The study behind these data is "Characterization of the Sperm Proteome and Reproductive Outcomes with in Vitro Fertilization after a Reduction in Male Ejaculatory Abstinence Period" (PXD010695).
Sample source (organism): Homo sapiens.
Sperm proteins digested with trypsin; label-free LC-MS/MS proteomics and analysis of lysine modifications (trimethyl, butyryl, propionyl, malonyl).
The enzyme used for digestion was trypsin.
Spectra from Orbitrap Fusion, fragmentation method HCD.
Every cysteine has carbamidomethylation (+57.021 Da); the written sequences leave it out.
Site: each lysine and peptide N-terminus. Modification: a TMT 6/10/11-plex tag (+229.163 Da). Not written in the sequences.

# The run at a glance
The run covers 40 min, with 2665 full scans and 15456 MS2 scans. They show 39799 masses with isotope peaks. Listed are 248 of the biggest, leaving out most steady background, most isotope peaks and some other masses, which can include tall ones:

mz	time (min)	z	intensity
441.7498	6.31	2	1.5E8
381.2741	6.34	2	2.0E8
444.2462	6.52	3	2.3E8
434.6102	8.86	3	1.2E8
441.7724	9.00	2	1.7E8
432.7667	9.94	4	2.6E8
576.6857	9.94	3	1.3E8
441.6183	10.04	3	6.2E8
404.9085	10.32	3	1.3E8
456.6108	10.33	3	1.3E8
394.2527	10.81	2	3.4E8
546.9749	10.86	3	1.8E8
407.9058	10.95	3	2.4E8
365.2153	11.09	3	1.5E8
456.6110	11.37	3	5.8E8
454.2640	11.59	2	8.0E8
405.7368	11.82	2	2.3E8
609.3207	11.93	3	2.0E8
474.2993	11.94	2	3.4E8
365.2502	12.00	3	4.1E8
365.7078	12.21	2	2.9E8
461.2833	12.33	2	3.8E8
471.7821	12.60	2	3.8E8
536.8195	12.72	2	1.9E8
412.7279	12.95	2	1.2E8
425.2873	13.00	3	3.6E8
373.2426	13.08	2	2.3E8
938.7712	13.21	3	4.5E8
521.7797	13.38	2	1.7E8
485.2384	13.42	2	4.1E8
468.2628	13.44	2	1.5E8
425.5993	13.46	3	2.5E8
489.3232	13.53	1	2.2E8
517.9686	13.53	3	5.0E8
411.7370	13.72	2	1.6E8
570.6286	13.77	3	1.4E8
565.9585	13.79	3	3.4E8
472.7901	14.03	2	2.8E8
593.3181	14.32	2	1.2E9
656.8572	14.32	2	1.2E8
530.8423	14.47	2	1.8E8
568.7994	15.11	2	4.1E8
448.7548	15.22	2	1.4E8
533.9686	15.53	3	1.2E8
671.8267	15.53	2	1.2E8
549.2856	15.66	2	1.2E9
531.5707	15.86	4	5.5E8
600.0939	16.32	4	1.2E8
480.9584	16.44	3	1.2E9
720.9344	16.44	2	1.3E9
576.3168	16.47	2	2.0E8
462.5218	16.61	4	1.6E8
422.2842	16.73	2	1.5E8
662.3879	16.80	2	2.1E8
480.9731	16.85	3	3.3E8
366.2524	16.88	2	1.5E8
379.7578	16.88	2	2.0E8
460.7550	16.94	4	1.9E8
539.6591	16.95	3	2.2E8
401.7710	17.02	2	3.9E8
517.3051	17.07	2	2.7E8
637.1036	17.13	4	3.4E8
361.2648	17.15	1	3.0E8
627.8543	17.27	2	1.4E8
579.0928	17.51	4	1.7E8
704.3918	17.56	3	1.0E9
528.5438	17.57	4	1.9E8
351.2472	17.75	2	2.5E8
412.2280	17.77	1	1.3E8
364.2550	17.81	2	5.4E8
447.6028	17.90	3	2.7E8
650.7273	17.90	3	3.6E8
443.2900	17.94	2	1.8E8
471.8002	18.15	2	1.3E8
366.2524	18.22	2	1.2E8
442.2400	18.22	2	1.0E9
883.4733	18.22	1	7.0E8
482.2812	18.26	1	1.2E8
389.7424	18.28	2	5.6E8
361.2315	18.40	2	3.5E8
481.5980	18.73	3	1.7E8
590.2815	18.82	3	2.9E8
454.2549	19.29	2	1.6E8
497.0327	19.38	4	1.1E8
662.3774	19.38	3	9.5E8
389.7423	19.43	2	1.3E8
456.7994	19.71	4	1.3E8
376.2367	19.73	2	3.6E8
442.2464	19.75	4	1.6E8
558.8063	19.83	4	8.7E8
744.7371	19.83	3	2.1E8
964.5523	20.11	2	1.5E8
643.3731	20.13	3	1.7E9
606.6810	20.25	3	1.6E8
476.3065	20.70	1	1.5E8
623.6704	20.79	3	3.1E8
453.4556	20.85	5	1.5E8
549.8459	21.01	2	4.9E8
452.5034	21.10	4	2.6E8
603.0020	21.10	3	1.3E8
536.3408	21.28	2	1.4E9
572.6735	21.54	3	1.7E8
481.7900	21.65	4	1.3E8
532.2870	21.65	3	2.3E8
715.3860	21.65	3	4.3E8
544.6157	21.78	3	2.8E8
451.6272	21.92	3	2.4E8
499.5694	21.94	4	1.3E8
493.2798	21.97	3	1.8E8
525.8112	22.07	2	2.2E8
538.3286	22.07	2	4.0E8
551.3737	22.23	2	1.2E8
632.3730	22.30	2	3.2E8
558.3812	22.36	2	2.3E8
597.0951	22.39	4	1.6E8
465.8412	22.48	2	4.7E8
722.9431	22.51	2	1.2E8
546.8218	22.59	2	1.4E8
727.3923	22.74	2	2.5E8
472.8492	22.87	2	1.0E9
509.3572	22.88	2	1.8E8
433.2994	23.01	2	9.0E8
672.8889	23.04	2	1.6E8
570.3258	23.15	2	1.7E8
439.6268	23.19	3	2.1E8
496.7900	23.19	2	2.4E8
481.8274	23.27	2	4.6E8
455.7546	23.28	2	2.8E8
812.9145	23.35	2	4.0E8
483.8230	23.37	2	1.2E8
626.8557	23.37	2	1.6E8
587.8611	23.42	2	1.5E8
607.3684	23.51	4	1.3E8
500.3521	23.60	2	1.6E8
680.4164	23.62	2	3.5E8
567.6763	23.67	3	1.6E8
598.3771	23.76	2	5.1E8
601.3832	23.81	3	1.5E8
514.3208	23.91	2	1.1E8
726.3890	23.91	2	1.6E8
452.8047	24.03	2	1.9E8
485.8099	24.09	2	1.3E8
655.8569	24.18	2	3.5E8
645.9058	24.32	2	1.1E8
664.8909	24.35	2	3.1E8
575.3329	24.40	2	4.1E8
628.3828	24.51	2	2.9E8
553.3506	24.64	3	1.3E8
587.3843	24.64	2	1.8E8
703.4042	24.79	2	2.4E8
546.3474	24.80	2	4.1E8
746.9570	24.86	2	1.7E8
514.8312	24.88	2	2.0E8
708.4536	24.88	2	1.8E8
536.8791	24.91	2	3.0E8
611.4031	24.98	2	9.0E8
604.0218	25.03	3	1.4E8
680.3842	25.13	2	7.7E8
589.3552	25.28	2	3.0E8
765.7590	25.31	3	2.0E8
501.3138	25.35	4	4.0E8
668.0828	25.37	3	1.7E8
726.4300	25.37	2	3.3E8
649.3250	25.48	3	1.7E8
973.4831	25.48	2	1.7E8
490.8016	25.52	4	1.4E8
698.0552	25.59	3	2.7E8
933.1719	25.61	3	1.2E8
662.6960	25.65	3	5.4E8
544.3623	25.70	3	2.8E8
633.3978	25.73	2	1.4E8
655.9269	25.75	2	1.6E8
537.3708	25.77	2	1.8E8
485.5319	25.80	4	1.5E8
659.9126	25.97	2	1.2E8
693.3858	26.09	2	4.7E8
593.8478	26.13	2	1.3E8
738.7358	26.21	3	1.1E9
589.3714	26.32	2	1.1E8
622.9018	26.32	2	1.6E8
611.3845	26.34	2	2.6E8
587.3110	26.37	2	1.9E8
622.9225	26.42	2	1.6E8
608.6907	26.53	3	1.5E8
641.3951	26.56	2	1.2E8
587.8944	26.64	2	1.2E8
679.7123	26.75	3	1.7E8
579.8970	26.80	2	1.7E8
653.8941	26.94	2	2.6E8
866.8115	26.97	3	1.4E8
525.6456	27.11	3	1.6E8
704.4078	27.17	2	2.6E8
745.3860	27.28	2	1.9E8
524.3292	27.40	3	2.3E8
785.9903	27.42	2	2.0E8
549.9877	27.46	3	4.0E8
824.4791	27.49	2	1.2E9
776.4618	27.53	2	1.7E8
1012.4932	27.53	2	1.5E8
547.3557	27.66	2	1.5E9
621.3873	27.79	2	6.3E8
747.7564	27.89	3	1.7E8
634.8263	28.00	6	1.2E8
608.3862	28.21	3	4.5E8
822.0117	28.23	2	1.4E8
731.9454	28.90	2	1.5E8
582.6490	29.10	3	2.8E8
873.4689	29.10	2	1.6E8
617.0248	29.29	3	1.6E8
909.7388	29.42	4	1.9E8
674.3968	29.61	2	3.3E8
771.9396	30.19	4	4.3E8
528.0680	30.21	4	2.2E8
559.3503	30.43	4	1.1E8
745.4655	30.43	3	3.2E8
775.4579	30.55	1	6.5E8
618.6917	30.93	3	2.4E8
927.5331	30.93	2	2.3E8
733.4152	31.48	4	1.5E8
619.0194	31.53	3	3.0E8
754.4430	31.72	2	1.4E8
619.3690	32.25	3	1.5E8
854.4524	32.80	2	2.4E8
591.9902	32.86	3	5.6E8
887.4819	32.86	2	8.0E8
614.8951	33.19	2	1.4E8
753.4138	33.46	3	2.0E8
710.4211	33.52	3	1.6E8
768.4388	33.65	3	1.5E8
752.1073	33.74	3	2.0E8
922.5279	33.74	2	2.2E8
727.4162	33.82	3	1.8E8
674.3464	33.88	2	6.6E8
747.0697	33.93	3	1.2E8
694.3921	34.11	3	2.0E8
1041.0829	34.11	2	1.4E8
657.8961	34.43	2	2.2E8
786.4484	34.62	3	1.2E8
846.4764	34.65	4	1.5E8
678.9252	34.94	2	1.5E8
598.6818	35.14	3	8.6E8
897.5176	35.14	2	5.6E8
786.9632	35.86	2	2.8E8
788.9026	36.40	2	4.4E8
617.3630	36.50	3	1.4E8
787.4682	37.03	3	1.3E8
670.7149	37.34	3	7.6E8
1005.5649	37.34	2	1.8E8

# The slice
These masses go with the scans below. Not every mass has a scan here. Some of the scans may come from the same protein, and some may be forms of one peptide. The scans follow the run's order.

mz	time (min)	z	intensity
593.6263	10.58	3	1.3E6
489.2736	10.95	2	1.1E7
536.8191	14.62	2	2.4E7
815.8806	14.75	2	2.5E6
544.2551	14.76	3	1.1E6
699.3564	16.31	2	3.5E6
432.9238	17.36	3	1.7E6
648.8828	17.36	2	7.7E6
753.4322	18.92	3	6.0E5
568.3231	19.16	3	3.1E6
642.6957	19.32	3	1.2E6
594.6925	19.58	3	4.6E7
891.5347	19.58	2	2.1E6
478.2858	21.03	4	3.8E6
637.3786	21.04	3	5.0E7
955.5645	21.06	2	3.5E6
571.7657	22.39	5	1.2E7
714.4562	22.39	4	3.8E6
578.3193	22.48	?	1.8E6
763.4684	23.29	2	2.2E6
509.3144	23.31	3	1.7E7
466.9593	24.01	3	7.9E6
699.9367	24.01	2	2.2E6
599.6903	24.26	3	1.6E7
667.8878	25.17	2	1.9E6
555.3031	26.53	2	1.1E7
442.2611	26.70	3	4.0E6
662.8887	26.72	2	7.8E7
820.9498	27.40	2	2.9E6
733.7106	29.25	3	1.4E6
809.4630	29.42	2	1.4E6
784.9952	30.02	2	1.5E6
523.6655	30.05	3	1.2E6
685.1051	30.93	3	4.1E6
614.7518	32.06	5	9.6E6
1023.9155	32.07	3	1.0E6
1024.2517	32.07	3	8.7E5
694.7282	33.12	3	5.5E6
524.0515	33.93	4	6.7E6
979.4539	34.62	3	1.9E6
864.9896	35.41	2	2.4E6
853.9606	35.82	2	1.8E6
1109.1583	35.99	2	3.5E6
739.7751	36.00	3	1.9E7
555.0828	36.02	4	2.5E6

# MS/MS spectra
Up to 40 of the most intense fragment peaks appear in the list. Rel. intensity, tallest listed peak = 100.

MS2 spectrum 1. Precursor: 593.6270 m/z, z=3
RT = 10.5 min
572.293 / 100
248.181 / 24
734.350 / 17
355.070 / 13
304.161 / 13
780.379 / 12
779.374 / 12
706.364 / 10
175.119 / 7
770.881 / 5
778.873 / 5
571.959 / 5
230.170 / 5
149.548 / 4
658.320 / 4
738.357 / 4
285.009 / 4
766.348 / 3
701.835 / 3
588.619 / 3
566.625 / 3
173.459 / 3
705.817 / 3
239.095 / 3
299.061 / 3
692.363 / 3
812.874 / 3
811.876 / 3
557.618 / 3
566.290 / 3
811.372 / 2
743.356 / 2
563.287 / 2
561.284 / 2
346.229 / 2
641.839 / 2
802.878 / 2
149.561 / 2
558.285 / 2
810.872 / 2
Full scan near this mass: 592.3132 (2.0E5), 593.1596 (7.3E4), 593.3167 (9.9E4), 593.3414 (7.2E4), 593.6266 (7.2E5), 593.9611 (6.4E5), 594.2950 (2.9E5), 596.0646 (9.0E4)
Candidate sequences:
1. M(ox)SEHVTRSQSSER, probability 0.45
Fragment assignments:
ion	m/z
y1	175.119
whole tag	230.170
y2	304.161
p-CH4SO^3	572.293
y11^2	658.320
y12^2	701.835
b11^2	738.357
b12^2	802.878

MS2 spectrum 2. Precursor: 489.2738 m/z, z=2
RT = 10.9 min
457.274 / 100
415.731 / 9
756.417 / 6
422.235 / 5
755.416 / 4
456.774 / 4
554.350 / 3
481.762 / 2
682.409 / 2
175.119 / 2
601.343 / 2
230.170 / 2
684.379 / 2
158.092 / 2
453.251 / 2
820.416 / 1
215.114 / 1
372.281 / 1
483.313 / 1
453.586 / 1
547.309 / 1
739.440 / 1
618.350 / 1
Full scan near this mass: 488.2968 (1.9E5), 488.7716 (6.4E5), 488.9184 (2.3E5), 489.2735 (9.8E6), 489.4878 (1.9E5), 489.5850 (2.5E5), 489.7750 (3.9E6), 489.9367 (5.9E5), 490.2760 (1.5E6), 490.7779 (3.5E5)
Candidate sequences:
1. M(ox)LGAQGR, probability 0.90
Fragment assignments:
ion	m/z
y1-NH3	158.092
y1	175.119
y2-NH3	215.114
whole tag	230.170
p-CH4SO^2	457.274
b3-CH4SO	483.313
b3	547.309
b4-CH4SO	554.350
y6	601.343
b4	618.350
b5-CH4SO	682.409

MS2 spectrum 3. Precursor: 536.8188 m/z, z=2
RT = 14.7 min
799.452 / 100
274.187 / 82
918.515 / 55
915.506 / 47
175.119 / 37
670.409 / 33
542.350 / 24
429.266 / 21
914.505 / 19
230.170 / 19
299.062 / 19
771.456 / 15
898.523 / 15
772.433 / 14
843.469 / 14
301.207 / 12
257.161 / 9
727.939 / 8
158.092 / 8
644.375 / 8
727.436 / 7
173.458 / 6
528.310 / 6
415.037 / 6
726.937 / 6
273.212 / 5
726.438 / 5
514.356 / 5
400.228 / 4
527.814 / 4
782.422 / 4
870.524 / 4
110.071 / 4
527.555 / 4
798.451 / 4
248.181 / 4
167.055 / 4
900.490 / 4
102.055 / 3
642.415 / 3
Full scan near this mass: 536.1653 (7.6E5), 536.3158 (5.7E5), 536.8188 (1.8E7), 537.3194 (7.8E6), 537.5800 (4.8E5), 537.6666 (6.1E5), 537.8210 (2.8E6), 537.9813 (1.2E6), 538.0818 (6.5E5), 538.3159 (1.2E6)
Candidate sequences:
1. AQLQEVR, probability 0.99
Fragment assignments:
ion	m/z
immonium E	102.055
y1-NH3	158.092
y1	175.119
whole tag	230.170
y2-NH3	257.161
a1	273.212
y2	274.187
b1	301.207
b2	429.266
a3	514.356
p-H2O^2	527.814
p-NH3^2	528.310
b3	542.350
a4	642.415
y5	644.375
b4	670.409
a5	771.456
y6	772.433
b5-NH3	782.422
b5	799.452
a6	870.524
b6	898.523

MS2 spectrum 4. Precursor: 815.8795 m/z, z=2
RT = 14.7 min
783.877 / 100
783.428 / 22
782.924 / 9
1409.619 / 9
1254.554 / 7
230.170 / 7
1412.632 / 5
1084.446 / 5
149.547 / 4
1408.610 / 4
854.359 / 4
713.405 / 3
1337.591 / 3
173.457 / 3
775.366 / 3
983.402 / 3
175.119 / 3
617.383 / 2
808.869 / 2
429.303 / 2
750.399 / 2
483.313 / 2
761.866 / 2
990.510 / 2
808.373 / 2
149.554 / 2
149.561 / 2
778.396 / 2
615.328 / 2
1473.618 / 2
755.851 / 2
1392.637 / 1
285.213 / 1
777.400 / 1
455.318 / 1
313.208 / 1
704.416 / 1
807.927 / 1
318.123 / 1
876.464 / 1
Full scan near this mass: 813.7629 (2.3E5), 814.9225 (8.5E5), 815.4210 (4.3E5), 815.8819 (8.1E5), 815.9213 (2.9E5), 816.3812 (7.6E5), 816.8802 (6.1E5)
Candidate sequences:
1. M(ox)GITEYNNQCR, probability 0.90
Fragment assignments:
ion	m/z
y1	175.119
whole tag	230.170
y2-NH3	318.123
b3-CH4SO	483.313
b5-CH4SO	713.405
b5	777.400
p-CH4SO^2	783.877
y6	854.359
b6-CH4SO	876.464
y7	983.402
b7-CH4SO	990.510
y8	1084.446
y10	1254.554
b10-CH4SO	1392.637

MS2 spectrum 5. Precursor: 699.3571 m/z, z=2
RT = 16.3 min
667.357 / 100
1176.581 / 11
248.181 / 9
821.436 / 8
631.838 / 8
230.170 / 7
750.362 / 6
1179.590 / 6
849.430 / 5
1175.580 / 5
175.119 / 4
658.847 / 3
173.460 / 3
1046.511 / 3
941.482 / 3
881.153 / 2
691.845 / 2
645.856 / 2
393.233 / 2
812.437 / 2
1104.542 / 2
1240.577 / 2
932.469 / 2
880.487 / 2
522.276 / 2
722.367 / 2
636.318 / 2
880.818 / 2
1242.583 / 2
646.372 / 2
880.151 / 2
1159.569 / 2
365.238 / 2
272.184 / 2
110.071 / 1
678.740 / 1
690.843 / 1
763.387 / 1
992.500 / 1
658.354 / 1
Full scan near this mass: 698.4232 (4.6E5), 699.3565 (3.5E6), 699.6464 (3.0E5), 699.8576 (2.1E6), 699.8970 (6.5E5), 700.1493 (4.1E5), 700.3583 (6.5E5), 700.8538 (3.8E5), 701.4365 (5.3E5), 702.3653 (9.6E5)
Candidate sequences:
1. YENNVM(ox)NIR, probability 0.90
Fragment assignments:
ion	m/z
y1	175.119
whole tag	230.170
a1	365.238
b1	393.233
b2	522.276
b3	636.318
p-CH4SO^2	667.357
p-NH3^2	690.843
a4	722.367
b4	750.362
y7-CH4SO	812.437
a5	821.436
b5	849.430
b6-CH4SO	932.469
y8-CH4SO	941.482
b7-CH4SO	1046.511

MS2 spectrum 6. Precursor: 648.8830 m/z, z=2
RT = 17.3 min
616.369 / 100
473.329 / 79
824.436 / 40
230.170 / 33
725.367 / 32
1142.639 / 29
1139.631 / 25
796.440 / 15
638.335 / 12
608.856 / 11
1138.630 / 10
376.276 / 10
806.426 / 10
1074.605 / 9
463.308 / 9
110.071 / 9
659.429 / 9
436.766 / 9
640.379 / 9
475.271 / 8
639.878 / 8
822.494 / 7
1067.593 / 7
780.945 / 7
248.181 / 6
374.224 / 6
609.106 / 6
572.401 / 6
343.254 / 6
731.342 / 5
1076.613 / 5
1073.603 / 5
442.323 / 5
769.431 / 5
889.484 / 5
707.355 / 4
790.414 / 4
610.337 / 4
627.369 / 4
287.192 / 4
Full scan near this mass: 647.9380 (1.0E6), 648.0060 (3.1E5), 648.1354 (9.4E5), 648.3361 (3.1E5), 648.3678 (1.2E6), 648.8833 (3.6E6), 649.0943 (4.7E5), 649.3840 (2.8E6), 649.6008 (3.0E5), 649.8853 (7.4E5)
Candidate sequences:
1. GSTYSVPK, probability 0.99
Fragment assignments:
ion	m/z
whole tag	230.170
b1	287.192
b2	374.224
y1	376.276
y2	473.329
b3	475.271
y3	572.401
a4	610.337
b4	638.335
p-H2O^2	639.878
p-H2O^2 iso1	640.379
y4	659.429
b5-H2O	707.355
b5	725.367
a6	796.440
b6-H2O	806.426
y5	822.494
b6	824.436

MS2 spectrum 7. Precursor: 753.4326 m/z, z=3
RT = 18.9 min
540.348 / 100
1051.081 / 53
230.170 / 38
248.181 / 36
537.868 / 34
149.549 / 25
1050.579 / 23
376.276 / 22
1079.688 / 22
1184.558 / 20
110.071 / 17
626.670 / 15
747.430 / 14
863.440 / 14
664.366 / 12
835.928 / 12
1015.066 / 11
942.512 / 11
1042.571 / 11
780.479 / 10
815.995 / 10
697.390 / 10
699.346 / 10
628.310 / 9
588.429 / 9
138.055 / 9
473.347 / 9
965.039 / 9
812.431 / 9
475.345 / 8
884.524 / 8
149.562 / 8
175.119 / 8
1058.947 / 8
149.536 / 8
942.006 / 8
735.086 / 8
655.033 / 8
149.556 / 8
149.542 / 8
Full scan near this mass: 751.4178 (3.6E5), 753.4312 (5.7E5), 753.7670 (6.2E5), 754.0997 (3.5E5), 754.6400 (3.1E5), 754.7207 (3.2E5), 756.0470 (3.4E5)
Candidate sequences:
1. TCHALQEDEKLVK, probability 0.99
Fragment assignments:
ion	m/z
immonium H	110.071
whole tag	230.170
y1	376.276
y4^2	473.347
y2	475.345
y5^2	537.868
y3	588.429
b3	628.310
b4	699.346
p-H2O^3	747.430
y9^2	780.479
b5	812.431
y10^2	815.995
b10^2	835.928
y11^2	884.524
b12^2	942.006
b12^2 iso1	942.512
b8	1184.558

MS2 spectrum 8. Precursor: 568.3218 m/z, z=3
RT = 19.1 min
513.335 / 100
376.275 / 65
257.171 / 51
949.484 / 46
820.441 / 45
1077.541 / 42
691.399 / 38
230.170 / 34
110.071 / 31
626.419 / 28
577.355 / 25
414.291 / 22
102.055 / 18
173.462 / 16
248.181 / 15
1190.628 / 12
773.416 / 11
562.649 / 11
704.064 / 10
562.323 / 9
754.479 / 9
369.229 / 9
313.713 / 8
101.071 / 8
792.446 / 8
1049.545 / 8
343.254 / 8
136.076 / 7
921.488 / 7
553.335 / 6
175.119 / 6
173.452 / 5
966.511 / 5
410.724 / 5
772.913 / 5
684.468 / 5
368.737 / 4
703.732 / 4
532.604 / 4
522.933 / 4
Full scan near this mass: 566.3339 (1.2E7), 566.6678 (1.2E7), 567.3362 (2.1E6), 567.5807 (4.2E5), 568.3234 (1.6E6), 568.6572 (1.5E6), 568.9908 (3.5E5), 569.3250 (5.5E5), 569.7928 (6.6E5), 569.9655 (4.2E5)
Candidate sequences:
1. LAYNEEQIHK, probability 0.99
Fragment assignments:
ion	m/z
immonium Q	101.071
immonium E	102.055
immonium H	110.071
immonium Y	136.076
whole tag	230.170
y2^2	257.171
y3^2	313.713
b1	343.254
y4-NH3^2	369.229
y1	376.275
b2	414.291
y2	513.335
p-H2O^3	562.323
p-NH3^3	562.649
b3	577.355
y3	626.419
b4	691.399
y4	754.479
a5	792.446
b5	820.441
a6	921.488
b6	949.484
a7	1049.545
b7	1077.541
b8	1190.628

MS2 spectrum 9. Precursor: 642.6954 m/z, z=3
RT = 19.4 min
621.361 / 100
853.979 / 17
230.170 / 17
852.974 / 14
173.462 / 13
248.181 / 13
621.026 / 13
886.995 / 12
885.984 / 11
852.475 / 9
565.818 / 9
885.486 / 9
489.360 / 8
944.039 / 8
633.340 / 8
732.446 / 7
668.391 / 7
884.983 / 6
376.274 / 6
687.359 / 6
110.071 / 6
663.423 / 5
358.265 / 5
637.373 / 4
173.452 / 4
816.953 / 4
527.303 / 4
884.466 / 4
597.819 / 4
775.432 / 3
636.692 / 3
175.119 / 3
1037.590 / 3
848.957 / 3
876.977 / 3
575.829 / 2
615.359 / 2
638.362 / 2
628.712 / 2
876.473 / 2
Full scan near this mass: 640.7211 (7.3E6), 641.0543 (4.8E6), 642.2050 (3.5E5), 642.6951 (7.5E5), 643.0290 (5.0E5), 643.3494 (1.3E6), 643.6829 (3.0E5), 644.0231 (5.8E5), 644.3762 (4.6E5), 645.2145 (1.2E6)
Candidate sequences:
1. M(ox)VDKMDQDLK, probability 0.85
Fragment assignments:
ion	m/z
whole tag	230.170
y1-H2O	358.265
y1	376.274
y2	489.360
b3-CH4SO	527.303
b6^2	597.819
p-CH4SO^3	621.361
p-H2O^3	636.692
y7^2	668.391
y4	732.446
y9^2	775.432

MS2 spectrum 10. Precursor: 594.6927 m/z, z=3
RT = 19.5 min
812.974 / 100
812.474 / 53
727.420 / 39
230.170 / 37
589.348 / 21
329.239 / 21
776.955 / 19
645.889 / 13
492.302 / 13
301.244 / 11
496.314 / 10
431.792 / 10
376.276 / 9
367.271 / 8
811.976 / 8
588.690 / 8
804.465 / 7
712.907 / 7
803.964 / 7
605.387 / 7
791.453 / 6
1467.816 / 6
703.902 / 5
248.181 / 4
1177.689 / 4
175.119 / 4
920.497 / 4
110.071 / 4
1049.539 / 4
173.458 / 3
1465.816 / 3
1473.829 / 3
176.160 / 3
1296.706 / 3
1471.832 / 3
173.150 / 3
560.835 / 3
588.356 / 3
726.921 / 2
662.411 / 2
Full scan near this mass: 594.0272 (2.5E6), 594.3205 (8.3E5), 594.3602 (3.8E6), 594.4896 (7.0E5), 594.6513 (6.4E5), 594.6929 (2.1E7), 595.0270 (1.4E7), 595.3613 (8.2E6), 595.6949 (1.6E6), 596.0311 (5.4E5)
Candidate sequences:
1. VYIGEEEKK, probability 0.99
Fragment assignments:
ion	m/z
whole tag	230.170
a1	301.244
b1	329.239
y2^2	367.271
y1	376.276
y3^2	431.792
b2	492.302
y4^2	496.314
y5^2	560.835
p-H2O^3	588.690
y6^2	589.348
b3	605.387
y7^2	645.889
b4	662.411
b8^2	703.902
y8^2	727.420
b5	791.453
b6	920.497
b7	1049.539
y6	1177.689

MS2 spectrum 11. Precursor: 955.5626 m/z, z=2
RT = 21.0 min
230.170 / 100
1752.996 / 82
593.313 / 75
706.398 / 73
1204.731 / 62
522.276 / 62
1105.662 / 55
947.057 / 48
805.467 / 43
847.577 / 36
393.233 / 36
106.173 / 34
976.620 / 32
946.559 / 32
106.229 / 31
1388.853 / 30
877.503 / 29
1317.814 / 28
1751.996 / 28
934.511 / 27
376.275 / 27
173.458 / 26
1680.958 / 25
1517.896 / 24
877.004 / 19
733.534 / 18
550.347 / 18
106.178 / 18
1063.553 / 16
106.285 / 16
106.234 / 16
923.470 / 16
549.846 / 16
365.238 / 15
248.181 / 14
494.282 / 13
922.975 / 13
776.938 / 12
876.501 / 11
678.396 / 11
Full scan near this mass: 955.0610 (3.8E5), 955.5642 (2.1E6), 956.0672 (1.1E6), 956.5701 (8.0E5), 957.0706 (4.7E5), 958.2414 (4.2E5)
Candidate sequences:
1. YEAIVEENKK, probability 0.99
Fragment assignments:
ion	m/z
whole tag	230.170
a1	365.238
y1	376.275
b1	393.233
a2	494.282
b2	522.276
b3	593.313
b4	706.398
y2	733.534
b5	805.467
y3	847.577
b6	934.511
p-H2O^2	946.559
p-NH3^2	947.057
y4	976.620
b7	1063.553
y5	1105.662
y6	1204.731
y7	1317.814
y8	1388.853
y9	1517.896

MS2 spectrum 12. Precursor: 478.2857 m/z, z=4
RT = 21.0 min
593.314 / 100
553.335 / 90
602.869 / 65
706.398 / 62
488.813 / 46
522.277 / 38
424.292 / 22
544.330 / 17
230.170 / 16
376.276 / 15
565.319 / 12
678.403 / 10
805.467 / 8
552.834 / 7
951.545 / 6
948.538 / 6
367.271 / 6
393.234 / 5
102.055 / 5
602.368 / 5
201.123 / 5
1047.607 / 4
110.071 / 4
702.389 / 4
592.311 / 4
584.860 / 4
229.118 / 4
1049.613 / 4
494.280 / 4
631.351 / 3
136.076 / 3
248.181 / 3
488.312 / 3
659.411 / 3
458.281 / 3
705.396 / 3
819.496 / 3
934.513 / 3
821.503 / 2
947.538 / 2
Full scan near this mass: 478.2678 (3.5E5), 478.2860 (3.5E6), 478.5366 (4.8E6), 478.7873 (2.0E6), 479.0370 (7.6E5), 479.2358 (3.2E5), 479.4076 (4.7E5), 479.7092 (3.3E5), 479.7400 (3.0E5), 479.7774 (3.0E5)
The same neutral mass as scan 11, in a different charge state and at about the same time. The peaks in common include that scan's b1, b2, b3, b4, b5, b6 and y1.
Candidate sequences:
1. YEAIVEENKK, probability 0.99
Fragment assignments:
ion	m/z
immonium E	102.055
immonium Y	136.076
int. VE-CO	201.123
int. VE	229.118
whole tag	230.170
y2^2	367.271
y1	376.276
b1	393.234
y3^2	424.292
y4^2	488.813
a2	494.280
b2	522.277
y5-H2O^2	544.330
y5^2	553.335
a3	565.319
b3	593.314
y6^2	602.869
y7^2	659.411
a4	678.403
b4	706.398
b5	805.467
b6	934.513

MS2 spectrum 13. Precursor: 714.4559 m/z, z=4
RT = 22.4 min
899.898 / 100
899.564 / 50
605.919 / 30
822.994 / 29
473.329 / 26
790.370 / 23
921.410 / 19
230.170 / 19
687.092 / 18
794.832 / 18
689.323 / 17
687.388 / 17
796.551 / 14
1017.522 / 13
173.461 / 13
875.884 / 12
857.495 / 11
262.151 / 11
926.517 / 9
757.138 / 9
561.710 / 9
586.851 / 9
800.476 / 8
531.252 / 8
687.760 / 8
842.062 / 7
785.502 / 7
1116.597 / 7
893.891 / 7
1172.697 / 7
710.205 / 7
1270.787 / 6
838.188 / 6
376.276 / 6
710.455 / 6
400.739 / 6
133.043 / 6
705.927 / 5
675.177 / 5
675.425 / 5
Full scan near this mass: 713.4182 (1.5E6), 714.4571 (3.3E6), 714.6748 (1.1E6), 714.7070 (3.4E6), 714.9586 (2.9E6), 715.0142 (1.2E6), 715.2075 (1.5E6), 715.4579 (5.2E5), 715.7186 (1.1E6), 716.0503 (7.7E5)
Candidate sequences:
1. LEEVKDKDGKPLLPK, probability 0.99
Fragment assignments:
ion	m/z
whole tag	230.170
y1	376.276
y2	473.329
y9^3	561.710
b6^2	586.851
y7^2	605.919
b10^3	687.092
p-NH3^4	710.205
p-NH3^4 iso1	710.455
b12^3	757.138
b13^3	794.832
y5	796.551
b8^2	822.994
y14^3	838.188
y9^2	842.062
b6	1172.697

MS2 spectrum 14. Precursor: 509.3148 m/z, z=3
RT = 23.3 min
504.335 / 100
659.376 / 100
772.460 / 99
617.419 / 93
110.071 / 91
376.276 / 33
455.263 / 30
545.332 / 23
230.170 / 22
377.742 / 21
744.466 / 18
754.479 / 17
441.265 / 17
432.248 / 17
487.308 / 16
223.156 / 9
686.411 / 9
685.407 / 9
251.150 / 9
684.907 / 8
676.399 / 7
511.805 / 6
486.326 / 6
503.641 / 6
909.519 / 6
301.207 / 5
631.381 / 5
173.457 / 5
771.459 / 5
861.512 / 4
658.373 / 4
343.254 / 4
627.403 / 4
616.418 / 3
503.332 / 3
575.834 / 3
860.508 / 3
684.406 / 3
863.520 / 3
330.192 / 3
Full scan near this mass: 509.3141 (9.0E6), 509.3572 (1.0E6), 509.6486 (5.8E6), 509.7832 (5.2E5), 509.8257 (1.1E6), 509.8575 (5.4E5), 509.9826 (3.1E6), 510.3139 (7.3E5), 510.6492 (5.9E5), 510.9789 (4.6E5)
Candidate sequences:
1. AMINLHIQK, probability 0.99
Fragment assignments:
ion	m/z
immonium H	110.071
int. LH-CO	223.156
whole tag	230.170
int. LH	251.150
b1	301.207
y1	376.276
y4^2	377.742
b2	432.248
b6^2	455.263
y2-H2O	486.326
y2-NH3	487.308
p-NH3^3	503.641
y2	504.335
b7^2	511.805
b3	545.332
b8^2	575.834
y3	617.419
a4	631.381
b4	659.376
a5	744.466
y4	754.479
b5	772.460
b6	909.519

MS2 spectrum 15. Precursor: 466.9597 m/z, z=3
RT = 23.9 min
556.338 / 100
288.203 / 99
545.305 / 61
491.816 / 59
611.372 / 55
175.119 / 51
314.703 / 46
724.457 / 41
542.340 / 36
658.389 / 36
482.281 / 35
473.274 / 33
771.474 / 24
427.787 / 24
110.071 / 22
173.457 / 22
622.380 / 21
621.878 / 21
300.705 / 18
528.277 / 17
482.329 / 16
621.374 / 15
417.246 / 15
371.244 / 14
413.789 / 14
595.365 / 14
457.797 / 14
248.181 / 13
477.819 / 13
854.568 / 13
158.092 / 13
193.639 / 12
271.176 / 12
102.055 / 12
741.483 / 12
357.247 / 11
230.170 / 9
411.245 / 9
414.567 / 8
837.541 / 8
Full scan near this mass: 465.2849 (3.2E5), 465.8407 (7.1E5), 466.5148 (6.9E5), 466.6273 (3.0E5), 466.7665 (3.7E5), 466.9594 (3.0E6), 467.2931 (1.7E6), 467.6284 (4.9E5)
Candidate sequences:
1. RLELIQELR, probability 0.99
Fragment assignments:
ion	m/z
immonium E	102.055
y1-NH3	158.092
y1	175.119
b1^2	193.639
whole tag	230.170
y2-NH3	271.176
y2	288.203
b3^2	314.703
b4^2	371.244
y3	417.246
b5^2	427.787
b2-NH3	482.329
b6^2	491.816
y4-NH3	528.277
y4	545.305
b7^2	556.338
b3-NH3	611.372
y5	658.389
b4-NH3	724.457
b4	741.483
y6	771.474
b5-NH3	837.541
b5	854.568

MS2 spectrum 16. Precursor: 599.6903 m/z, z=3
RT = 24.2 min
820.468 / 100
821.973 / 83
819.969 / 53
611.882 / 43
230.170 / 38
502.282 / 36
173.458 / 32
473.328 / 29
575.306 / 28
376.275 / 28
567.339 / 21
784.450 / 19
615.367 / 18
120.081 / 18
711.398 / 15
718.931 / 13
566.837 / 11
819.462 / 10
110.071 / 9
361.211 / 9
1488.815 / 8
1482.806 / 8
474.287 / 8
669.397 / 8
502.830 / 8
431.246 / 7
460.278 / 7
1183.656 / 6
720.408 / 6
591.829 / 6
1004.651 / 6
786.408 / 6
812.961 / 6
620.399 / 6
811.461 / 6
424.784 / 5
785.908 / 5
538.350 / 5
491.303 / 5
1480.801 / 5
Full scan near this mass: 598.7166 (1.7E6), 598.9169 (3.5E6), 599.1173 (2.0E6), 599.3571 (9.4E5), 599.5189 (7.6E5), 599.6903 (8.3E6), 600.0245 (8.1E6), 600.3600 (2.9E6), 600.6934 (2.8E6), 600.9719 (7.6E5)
Candidate sequences:
1. MVDFAGVKDK, probability 0.99
Fragment assignments:
ion	m/z
immonium F	120.081
whole tag	230.170
b1	361.211
y1	376.275
y3^2	424.784
b2	460.278
y2	491.303
y5^2	502.830
y6^2	538.350
b3	575.306
y7^2	611.882
y8^2	669.397
b9^2	711.398
y9^2	718.931
y5	1004.651

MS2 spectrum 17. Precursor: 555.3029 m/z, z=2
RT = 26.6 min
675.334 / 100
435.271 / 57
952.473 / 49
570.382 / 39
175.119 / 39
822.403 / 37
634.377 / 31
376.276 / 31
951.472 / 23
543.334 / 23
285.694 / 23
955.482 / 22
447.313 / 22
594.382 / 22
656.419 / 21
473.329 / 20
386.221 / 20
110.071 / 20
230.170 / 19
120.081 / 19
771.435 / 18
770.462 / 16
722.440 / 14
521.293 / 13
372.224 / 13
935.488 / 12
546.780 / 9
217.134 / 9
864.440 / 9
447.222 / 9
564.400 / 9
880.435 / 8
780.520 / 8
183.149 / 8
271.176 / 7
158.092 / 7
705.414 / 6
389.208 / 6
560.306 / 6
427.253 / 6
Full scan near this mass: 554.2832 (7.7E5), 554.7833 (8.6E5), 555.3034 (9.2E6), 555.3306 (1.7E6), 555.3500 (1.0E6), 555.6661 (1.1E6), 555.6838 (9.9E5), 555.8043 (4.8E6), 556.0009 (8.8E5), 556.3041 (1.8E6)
Candidate sequences:
1. GCLDFLR, probability 0.99
Fragment assignments:
ion	m/z
immonium F	120.081
y1-NH3	158.092
y1	175.119
whole tag	230.170
y2-NH3	271.176
y3	435.271
b2	447.222
b3	560.306
b4	675.334
b5	822.403
b6	935.488
Further peaks fit a co-eluting peptide: YQIHIPLPPK, charge 3, m/z 555.35; its peaks: y1 376.276, y2 473.329, b2 521.293, y3 570.382, b3 634.377, b4 771.435, y5 780.520

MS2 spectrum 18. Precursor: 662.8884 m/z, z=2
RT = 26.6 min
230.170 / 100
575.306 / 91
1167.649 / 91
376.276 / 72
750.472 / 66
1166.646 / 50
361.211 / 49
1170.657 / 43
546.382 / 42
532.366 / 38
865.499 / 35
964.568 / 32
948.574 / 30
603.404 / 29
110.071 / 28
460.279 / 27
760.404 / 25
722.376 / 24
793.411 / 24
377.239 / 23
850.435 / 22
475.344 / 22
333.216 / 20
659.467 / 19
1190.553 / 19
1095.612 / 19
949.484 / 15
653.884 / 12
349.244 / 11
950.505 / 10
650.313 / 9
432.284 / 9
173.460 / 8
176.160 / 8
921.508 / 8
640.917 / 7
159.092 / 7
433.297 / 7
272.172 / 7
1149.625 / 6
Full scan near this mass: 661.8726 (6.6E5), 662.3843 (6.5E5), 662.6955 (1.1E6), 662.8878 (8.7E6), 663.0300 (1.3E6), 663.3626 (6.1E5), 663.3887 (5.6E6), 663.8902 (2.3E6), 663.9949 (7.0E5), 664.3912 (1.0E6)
Compared with scan 16, this peptide measures about 472.29 Da lighter. Recurring here: that scan's b1, b2, b3 and y1. Shifted by that mass: that scan's y5 to 532.366 (y3 here).
Candidate sequences:
1. MVDFAGVK, probability 0.99
Fragment assignments:
ion	m/z
whole tag	230.170
a1	333.216
b1	361.211
y1	376.276
a2	432.284
b2	460.279
y2	475.344
y3	532.366
b3	575.306
y4	603.404
p-H2O^2	653.884
b4	722.376
y5	750.472
b5	793.411
b6	850.435
y6	865.499
y7	964.568
Further peaks fit a co-eluting peptide: SLTNDWEDHLAVK, charge 3, m/z 662.70; its peaks: y3 546.382, y4 659.467, b5 760.404, b8 1190.553

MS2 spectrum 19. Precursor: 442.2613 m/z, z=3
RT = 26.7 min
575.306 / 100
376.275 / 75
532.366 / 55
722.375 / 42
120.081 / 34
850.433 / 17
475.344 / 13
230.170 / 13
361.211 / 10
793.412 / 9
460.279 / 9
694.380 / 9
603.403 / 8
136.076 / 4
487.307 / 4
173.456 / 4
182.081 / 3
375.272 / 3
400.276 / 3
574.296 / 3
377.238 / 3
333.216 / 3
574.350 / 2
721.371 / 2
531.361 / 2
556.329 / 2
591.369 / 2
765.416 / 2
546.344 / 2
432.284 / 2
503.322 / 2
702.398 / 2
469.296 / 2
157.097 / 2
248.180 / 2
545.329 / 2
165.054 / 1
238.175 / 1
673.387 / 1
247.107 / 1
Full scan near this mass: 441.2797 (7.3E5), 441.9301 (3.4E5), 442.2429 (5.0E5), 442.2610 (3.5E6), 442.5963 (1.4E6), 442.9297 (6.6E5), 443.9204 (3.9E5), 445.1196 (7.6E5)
Same neutral mass as scan 18, in a different charge state and at about the same time. Shared peaks include that scan's b3, b4, b5, b6, y1, y2, y3 and y4.
Candidate sequences:
1. MVDFAGVK, probability 0.99
Fragment assignments:
ion	m/z
immonium F	120.081
int. GV	157.097
whole tag	230.170
y2^2	238.175
a1	333.216
b1	361.211
y1	376.275
a2	432.284
b2	460.279
y2	475.344
y3	532.366
b3	575.306
y4	603.403
a4	694.380
b4	722.375
a5	765.416
b5	793.412
b6	850.433

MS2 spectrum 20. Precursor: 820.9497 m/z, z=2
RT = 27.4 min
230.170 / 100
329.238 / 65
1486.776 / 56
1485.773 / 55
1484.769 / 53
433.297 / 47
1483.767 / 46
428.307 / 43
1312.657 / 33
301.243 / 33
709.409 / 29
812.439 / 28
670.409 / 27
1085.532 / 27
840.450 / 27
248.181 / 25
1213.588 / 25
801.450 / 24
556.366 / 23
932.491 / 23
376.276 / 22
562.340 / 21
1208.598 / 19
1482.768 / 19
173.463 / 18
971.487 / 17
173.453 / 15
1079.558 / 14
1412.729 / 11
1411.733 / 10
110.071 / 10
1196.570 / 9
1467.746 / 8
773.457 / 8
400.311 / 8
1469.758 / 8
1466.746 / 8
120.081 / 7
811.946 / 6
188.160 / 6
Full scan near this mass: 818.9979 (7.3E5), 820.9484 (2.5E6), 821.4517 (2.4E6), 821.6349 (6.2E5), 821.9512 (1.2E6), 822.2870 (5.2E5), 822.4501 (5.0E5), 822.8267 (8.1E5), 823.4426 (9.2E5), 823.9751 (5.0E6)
Candidate sequences:
1. VVQNMMFEGK, probability 0.99
Fragment assignments:
ion	m/z
immonium F	120.081
whole tag	230.170
a1	301.243
b1	329.238
y1	376.276
a2	400.311
b2	428.307
y2	433.297
b3	556.366
y3	562.340
b4	670.409
y4	709.409
a5	773.457
b5	801.450
p-H2O^2	811.946
p-NH3^2	812.439
y5	840.450
b6	932.491
y6	971.487
b7	1079.558
y7	1085.532
y8-NH3	1196.570
b8	1208.598
y8	1213.588
y9	1312.657

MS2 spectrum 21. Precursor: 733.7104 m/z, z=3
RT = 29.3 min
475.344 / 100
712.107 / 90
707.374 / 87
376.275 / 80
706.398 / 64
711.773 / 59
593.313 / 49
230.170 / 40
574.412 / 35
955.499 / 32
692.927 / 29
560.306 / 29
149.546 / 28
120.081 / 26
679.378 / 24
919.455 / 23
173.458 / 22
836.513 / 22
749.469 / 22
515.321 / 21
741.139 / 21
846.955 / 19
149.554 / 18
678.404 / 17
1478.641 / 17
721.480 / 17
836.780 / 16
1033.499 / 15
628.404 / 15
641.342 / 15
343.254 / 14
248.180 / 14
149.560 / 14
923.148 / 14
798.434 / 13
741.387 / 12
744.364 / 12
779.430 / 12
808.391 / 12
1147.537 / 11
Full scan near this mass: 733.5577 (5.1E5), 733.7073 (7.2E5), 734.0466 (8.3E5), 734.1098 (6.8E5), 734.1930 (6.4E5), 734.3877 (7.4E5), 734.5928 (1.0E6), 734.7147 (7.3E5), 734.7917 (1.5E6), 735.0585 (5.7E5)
Candidate sequences:
1. LGCFPDNNSEDFVVK, probability 0.99
Fragment assignments:
ion	m/z
immonium F	120.081
whole tag	230.170
b1	343.254
y1	376.275
y2	475.344
b3	560.306
y3	574.412
a4	679.378
b4	707.374
y4	721.480
y5	836.513
b6	919.455
b7	1033.499
b8	1147.537
b11	1478.641

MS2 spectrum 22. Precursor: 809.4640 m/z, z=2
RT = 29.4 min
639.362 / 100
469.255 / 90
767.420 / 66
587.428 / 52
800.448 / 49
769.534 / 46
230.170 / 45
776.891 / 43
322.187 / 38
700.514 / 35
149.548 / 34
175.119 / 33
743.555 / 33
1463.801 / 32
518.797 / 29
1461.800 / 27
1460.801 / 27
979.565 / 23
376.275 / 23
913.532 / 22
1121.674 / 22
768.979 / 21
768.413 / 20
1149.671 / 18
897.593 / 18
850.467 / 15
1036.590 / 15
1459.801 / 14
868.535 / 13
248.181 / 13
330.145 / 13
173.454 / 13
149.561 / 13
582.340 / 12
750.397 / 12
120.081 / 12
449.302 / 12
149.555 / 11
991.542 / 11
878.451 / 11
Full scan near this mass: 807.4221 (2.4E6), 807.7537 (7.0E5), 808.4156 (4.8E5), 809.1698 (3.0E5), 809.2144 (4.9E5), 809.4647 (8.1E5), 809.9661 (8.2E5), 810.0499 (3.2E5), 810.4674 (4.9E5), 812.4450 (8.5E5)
Candidate sequences:
1. KASGM(ox)LSFFR, probability 0.45
2. KASGM(ox)SLFFR, probability 0.10
The peaks leave doubt about the order of one residue pair.
Fragment assignments (top candidate):
ion	m/z
immonium F	120.081
y1	175.119
whole tag	230.170
y2	322.187
y3	469.255
b1	587.428
a7	1121.674
b7	1149.671

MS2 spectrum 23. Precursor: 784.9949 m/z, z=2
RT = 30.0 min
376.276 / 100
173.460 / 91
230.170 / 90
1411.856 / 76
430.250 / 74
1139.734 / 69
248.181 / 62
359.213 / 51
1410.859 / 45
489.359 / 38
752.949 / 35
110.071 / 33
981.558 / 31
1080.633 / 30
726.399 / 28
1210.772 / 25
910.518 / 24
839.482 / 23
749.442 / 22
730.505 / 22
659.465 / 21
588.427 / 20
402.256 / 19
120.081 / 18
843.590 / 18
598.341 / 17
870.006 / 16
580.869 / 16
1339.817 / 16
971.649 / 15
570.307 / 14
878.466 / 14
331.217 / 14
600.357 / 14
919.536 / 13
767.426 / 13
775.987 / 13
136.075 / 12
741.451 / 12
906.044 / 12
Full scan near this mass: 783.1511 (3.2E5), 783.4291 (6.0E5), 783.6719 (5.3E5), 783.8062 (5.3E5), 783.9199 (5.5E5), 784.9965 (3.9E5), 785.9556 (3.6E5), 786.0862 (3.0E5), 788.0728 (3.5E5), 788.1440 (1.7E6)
Candidate sequences:
1. EAPAGALAAVLK, probability 0.99
Fragment assignments:
ion	m/z
whole tag	230.170
a1	331.217
b1	359.213
y1	376.276
a2	402.256
b2	430.250
y2	489.359
y3	588.427
b4	598.341
y4	659.465
b6	726.399
y5	730.505
p-H2O^2	775.987
b7	839.482
y6	843.590
b8	910.518
y8	971.649
b9	981.558
b10	1080.633
y10	1139.734
y11	1210.772

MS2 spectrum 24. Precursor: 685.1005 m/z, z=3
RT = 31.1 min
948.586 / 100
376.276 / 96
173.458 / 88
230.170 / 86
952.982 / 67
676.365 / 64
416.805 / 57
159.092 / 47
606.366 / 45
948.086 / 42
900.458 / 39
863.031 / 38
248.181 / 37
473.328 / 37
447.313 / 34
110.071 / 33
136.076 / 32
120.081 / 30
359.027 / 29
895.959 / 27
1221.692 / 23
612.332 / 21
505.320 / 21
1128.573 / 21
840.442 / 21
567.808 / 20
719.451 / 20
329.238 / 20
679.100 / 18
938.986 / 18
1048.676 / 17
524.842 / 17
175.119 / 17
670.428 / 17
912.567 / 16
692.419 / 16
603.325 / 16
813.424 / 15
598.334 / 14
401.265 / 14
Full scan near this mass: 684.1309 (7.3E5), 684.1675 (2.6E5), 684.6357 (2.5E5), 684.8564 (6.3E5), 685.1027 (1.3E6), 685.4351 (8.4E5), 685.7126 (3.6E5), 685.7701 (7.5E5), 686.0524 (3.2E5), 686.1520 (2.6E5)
Candidate sequences:
1. VSYLTLVTDKVK, probability 0.90
Fragment assignments:
ion	m/z
immonium Y	136.076
whole tag	230.170
b1	329.238
y1	376.276
y3^2	416.805
y5^2	524.842
p-H2O^3	679.100
b4	692.419
y11^2	863.031
y5	1048.676
b9	1221.692
Further peaks fit a co-eluting peptide: AVTLHDQGTAQWADLSSQFYLR, charge 4, m/z 684.86; its peaks: y1 175.119, y4 598.334, y6 813.424, y7 900.458, y9 1128.573

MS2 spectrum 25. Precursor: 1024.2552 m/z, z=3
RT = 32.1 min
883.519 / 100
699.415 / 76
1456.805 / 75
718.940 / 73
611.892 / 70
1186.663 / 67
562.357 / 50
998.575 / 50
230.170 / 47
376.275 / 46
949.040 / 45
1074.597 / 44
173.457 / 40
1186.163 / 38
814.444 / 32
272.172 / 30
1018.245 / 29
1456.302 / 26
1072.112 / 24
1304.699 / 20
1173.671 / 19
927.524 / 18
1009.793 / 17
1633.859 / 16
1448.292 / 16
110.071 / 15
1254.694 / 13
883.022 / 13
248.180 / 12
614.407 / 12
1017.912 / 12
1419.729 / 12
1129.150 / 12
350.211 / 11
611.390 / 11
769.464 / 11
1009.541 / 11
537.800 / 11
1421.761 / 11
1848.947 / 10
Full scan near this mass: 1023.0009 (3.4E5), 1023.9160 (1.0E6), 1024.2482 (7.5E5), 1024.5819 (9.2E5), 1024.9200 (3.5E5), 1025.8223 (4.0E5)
Candidate sequences:
1. KKYDVDTLDMVFLDHWK at M+1, probability 0.90
Fragment assignments:
ion	m/z
immonium H	110.071
whole tag	230.170
y3^2	350.211
y1	376.275
y6^2	537.800
y2	562.357
b4^2	611.892
y3	699.415
b6^2	718.940
b7^2	769.464
y4	814.444
b9^2	883.519
y5	927.524
b10^2	949.040
b11^2	998.575
p-H2O^3	1017.912
p-NH3^3	1018.245
b12^2	1072.112
y6	1074.597
y7	1173.671
b14^2	1186.163
b14^2 iso1	1186.663
b15^2	1254.694
y8	1304.699
y9	1419.729
y11	1633.859

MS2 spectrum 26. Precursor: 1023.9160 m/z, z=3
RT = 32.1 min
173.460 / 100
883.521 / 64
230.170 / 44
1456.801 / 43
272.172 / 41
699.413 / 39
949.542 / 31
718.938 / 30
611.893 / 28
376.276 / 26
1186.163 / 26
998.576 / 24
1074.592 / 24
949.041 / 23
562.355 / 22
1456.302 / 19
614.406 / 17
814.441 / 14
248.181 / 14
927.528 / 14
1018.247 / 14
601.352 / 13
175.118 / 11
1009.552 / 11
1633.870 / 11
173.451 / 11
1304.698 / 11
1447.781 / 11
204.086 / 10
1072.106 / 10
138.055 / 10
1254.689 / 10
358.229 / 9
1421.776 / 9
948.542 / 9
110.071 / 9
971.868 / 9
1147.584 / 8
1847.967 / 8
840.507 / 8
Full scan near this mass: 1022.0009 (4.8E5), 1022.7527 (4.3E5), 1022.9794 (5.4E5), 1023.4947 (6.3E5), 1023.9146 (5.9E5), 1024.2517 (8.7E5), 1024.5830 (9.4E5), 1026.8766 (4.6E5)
Candidate sequences:
1. KKYDVDTLDMVFLDHWK, probability 0.99
Fragment assignments:
ion	m/z
immonium H	110.071
whole tag	230.170
y1	376.276
y2	562.355
b4^2	611.893
y3	699.413
b6^2	718.938
y4	814.441
b9^2	883.521
y5	927.528
b10^2	949.041
b10^2 iso1	949.542
b11^2	998.576
p-NH3^3	1018.247
b12^2	1072.106
y6	1074.592
b14^2	1186.163
b15^2	1254.689
y8	1304.698
y11	1633.870
y13	1847.967

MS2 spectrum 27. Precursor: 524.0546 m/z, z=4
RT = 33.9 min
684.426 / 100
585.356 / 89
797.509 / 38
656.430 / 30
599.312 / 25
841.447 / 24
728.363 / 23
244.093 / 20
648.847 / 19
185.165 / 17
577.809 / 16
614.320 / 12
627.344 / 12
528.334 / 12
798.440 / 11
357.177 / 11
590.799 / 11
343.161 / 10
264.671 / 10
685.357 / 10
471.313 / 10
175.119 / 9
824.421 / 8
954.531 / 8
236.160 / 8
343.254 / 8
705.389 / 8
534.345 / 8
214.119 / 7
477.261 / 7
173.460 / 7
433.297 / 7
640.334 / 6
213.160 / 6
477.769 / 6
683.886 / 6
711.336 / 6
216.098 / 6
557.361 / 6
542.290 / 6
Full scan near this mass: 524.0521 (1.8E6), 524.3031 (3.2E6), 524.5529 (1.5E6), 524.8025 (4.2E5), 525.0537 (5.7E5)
Candidate sequences: not identified

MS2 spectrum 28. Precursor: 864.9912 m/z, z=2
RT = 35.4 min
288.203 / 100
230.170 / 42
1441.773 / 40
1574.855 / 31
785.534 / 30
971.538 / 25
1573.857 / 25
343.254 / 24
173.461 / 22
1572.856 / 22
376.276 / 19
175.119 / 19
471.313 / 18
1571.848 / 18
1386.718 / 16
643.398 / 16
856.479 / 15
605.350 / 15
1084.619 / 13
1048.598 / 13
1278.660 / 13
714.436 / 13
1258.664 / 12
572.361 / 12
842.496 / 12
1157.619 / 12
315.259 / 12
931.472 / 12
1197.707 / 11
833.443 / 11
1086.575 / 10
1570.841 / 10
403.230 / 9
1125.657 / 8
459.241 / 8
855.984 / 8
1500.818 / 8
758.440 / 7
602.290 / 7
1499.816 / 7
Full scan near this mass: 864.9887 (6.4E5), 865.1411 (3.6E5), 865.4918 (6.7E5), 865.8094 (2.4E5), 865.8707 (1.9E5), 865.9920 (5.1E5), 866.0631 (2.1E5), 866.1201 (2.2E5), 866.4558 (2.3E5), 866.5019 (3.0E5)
Candidate sequences:
1. LQTAAQELLEDLR, probability 0.99
Fragment assignments:
ion	m/z
y1	175.119
whole tag	230.170
y2	288.203
a1	315.259
b1	343.254
y3	403.230
b2	471.313
b3	572.361
b4	643.398
b5	714.436
y6	758.440
b6	842.496
p-H2O^2	855.984
p-NH3^2	856.479
b7	971.538
b8	1084.619
y9	1086.575
y10	1157.619
b9	1197.707
y11	1258.664
y12	1386.718
b11	1441.773

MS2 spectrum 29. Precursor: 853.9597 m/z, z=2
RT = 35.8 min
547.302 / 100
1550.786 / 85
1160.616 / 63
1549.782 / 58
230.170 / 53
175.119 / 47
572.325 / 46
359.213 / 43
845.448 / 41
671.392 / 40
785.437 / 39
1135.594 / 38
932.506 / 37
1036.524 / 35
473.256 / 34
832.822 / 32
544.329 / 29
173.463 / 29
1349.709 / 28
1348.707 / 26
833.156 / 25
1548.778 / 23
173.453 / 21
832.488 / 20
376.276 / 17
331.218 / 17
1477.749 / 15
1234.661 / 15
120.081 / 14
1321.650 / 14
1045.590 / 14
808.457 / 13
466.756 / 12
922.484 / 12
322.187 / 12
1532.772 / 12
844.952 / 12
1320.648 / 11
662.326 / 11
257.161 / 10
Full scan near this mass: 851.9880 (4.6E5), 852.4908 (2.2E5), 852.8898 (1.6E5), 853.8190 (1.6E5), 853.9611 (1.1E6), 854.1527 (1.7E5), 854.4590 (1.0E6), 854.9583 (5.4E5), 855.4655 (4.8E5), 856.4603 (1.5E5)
Candidate sequences:
1. ENVVNFIDCLVR, probability 0.99
Fragment assignments:
ion	m/z
immonium F	120.081
y1	175.119
whole tag	230.170
y2-NH3	257.161
a1	331.218
b1	359.213
b2	473.256
a3	544.329
y4	547.302
b3	572.325
y5	662.326
b4	671.392
b5	785.437
p-H2O^2	844.952
p-NH3^2	845.448
y7	922.484
b6	932.506
y8	1036.524
b7	1045.590
y9	1135.594
b8	1160.616
y10	1234.661
b9	1320.648
b9 iso1	1321.650
y11	1348.707
y11 iso1	1349.709

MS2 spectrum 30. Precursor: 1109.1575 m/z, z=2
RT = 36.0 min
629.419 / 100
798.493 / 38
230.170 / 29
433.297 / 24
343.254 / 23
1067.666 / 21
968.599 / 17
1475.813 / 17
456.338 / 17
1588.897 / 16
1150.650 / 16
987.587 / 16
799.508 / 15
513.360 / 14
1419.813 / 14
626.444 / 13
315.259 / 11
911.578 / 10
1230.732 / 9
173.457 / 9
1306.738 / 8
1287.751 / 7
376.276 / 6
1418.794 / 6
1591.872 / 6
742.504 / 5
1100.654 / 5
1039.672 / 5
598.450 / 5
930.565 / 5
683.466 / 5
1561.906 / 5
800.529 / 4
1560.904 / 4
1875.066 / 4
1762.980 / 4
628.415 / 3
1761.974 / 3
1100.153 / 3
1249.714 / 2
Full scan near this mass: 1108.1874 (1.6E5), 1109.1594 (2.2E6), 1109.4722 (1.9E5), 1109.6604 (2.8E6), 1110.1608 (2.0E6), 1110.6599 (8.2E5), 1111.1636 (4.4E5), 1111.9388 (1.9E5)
Candidate sequences:
1. ILGLGDLGVYGMGIPVGK, probability 0.99
Fragment assignments:
ion	m/z
whole tag	230.170
a1	315.259
b1	343.254
y1	376.276
y2	433.297
b2	456.338
b3	513.360
a4	598.450
b4	626.444
y4	629.419
b5	683.466
y5	742.504
b6	798.493
b7	911.578
y7	930.565
b8	968.599
y8	987.587
a9	1039.672
b9	1067.666
p-H2O^2	1100.153
p-NH3^2	1100.654
y9	1150.650
b10	1230.732
y10	1249.714
b11	1287.751
y11	1306.738
b12	1418.794
y12	1419.813
b13	1475.813
a14	1560.904
a14 iso1	1561.906
b14	1588.897
y14	1591.872
y16	1761.974
y16 iso1	1762.980
y17	1875.066

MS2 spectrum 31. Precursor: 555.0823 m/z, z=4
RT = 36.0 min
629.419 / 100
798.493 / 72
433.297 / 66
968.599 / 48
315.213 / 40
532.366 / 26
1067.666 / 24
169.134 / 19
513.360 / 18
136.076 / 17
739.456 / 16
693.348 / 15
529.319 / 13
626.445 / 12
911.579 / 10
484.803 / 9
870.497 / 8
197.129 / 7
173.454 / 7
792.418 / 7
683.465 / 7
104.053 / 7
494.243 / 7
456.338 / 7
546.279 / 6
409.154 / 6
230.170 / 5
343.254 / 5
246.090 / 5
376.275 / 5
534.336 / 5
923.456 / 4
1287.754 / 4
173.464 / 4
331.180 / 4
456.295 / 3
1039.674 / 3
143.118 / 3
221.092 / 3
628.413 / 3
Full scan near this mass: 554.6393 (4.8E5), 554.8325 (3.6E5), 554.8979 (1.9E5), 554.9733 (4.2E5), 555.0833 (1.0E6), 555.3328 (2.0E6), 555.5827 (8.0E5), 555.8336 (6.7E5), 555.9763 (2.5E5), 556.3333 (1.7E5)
Same neutral mass as scan 30, in a different charge state and at about the same time. Recurring here: scan 30's b6, b7, b8, b9, b11, y1, y2 and y4.
Candidate sequences:
1. ILGLGDLGVYGMGIPVGK, probability 0.99
Fragment assignments:
ion	m/z
immonium M	104.053
immonium Y	136.076
int. PV-CO	169.134
int. PV	197.129
int. YG	221.092
whole tag	230.170
int. GMG	246.090
y4^2	315.213
b1	343.254
y1	376.275
int. YGMG	409.154
y2	433.297
b2	456.338
b3	513.360
y3	532.366
b4	626.445
y4	629.419
b5	683.465
b6	798.493
b7	911.579
b8	968.599
a9	1039.674
b9	1067.666
b11	1287.754
Further peaks fit a co-eluting peptide: EGLPLMVFANWR, charge 3, m/z 554.64; its peaks: b3 529.319, y4 546.279, y5 693.348, b5 739.456, y6 792.418, b6 870.497, y7 923.456

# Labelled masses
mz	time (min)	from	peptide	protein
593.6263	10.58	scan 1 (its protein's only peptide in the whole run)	M(ox)SEHVTRSQSSER (only a guess)	PAGE5, if the peptide is right (rests on one peptide)
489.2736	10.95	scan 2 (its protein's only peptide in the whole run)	M(ox)LGAQGR	NUBP2 (rests on one peptide)
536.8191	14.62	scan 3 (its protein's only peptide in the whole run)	AQLQEVR	OPA3 (rests on one peptide)
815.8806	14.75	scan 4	M(ox)GITEYNNQCR	IARS1
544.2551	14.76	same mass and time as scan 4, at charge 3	M(ox)GITEYNNQCR	IARS1
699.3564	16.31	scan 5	YENNVM(ox)NIR	PPP3CA (or a close relative)
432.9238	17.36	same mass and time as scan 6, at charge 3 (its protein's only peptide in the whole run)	GSTYSVPK	SPATA33 (rests on one peptide)
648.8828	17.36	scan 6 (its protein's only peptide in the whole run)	GSTYSVPK	SPATA33 (rests on one peptide)
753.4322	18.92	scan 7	TCHALQEDEKLVK	CFAP91
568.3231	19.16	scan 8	LAYNEEQIHK	TBK1
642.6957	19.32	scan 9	M(ox)VDKMDQDLK	SNAP29
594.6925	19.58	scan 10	VYIGEEEKK	PIP4K2C
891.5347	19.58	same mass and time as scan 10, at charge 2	VYIGEEEKK	PIP4K2C
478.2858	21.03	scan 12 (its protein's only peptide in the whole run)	YEAIVEENKK	MYCBP (rests on one peptide)
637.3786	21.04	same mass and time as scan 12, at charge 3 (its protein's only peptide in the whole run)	YEAIVEENKK	MYCBP (rests on one peptide)
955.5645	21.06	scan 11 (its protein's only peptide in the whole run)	YEAIVEENKK	MYCBP (rests on one peptide)
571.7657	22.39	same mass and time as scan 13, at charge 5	LEEVKDKDGKPLLPK	CAST
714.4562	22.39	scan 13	LEEVKDKDGKPLLPK	CAST
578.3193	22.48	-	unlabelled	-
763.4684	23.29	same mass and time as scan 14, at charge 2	AMINLHIQK	CISD1
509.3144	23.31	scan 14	AMINLHIQK	CISD1
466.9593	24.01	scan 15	RLELIQELR	CFAP91
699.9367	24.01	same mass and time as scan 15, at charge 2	RLELIQELR	CFAP91
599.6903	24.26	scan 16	MVDFAGVKDK	COMT
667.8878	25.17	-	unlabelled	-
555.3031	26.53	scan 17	GCLDFLR	TARS1
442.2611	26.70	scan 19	MVDFAGVK	COMT
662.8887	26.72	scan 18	MVDFAGVK	COMT
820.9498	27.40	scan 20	VVQNMMFEGK	CFAP91
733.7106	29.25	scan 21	LGCFPDNNSEDFVVK	CFAP91
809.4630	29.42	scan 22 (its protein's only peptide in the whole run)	KASGM(ox)LSFFR (only a guess)	PIKFYVE, if the peptide is right (rests on one peptide)
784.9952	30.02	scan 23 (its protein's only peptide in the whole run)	EAPAGALAAVLK	DHPS (rests on one peptide)
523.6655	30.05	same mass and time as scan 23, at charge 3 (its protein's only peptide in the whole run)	EAPAGALAAVLK	DHPS (rests on one peptide)
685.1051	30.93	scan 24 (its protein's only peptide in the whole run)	VSYLTLVTDKVK	ATG5 (rests on one peptide)
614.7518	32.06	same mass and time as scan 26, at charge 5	KKYDVDTLDMVFLDHWK	COMT
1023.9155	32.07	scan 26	KKYDVDTLDMVFLDHWK	COMT
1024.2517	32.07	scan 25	KKYDVDTLDMVFLDHWK at M+1	COMT
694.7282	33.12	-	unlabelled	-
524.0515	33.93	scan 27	unlabelled	-
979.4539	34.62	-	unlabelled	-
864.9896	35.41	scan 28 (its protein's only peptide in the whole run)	LQTAAQELLEDLR	HSF2BP (rests on one peptide)
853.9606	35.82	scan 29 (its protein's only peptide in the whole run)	ENVVNFIDCLVR	ORC3 (rests on one peptide)
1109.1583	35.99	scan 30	ILGLGDLGVYGMGIPVGK	ME2
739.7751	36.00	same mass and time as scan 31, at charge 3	ILGLGDLGVYGMGIPVGK	ME2
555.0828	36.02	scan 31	ILGLGDLGVYGMGIPVGK	ME2

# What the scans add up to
- Scans 7, 15, 20 and 21: 4 peptides of Cilia- and flagella-associated protein 91 (CFAP91, Q7Z4T9). These scans cover residues 378-392, 507-516 and 519-540 of its 767 residues.
- Scans 16, 18, 19, 25 and 26: 3 peptides of Catechol O-methyltransferase (COMT, P21964). These scans cover residues 152-161 and 178-194 of its 271 residues.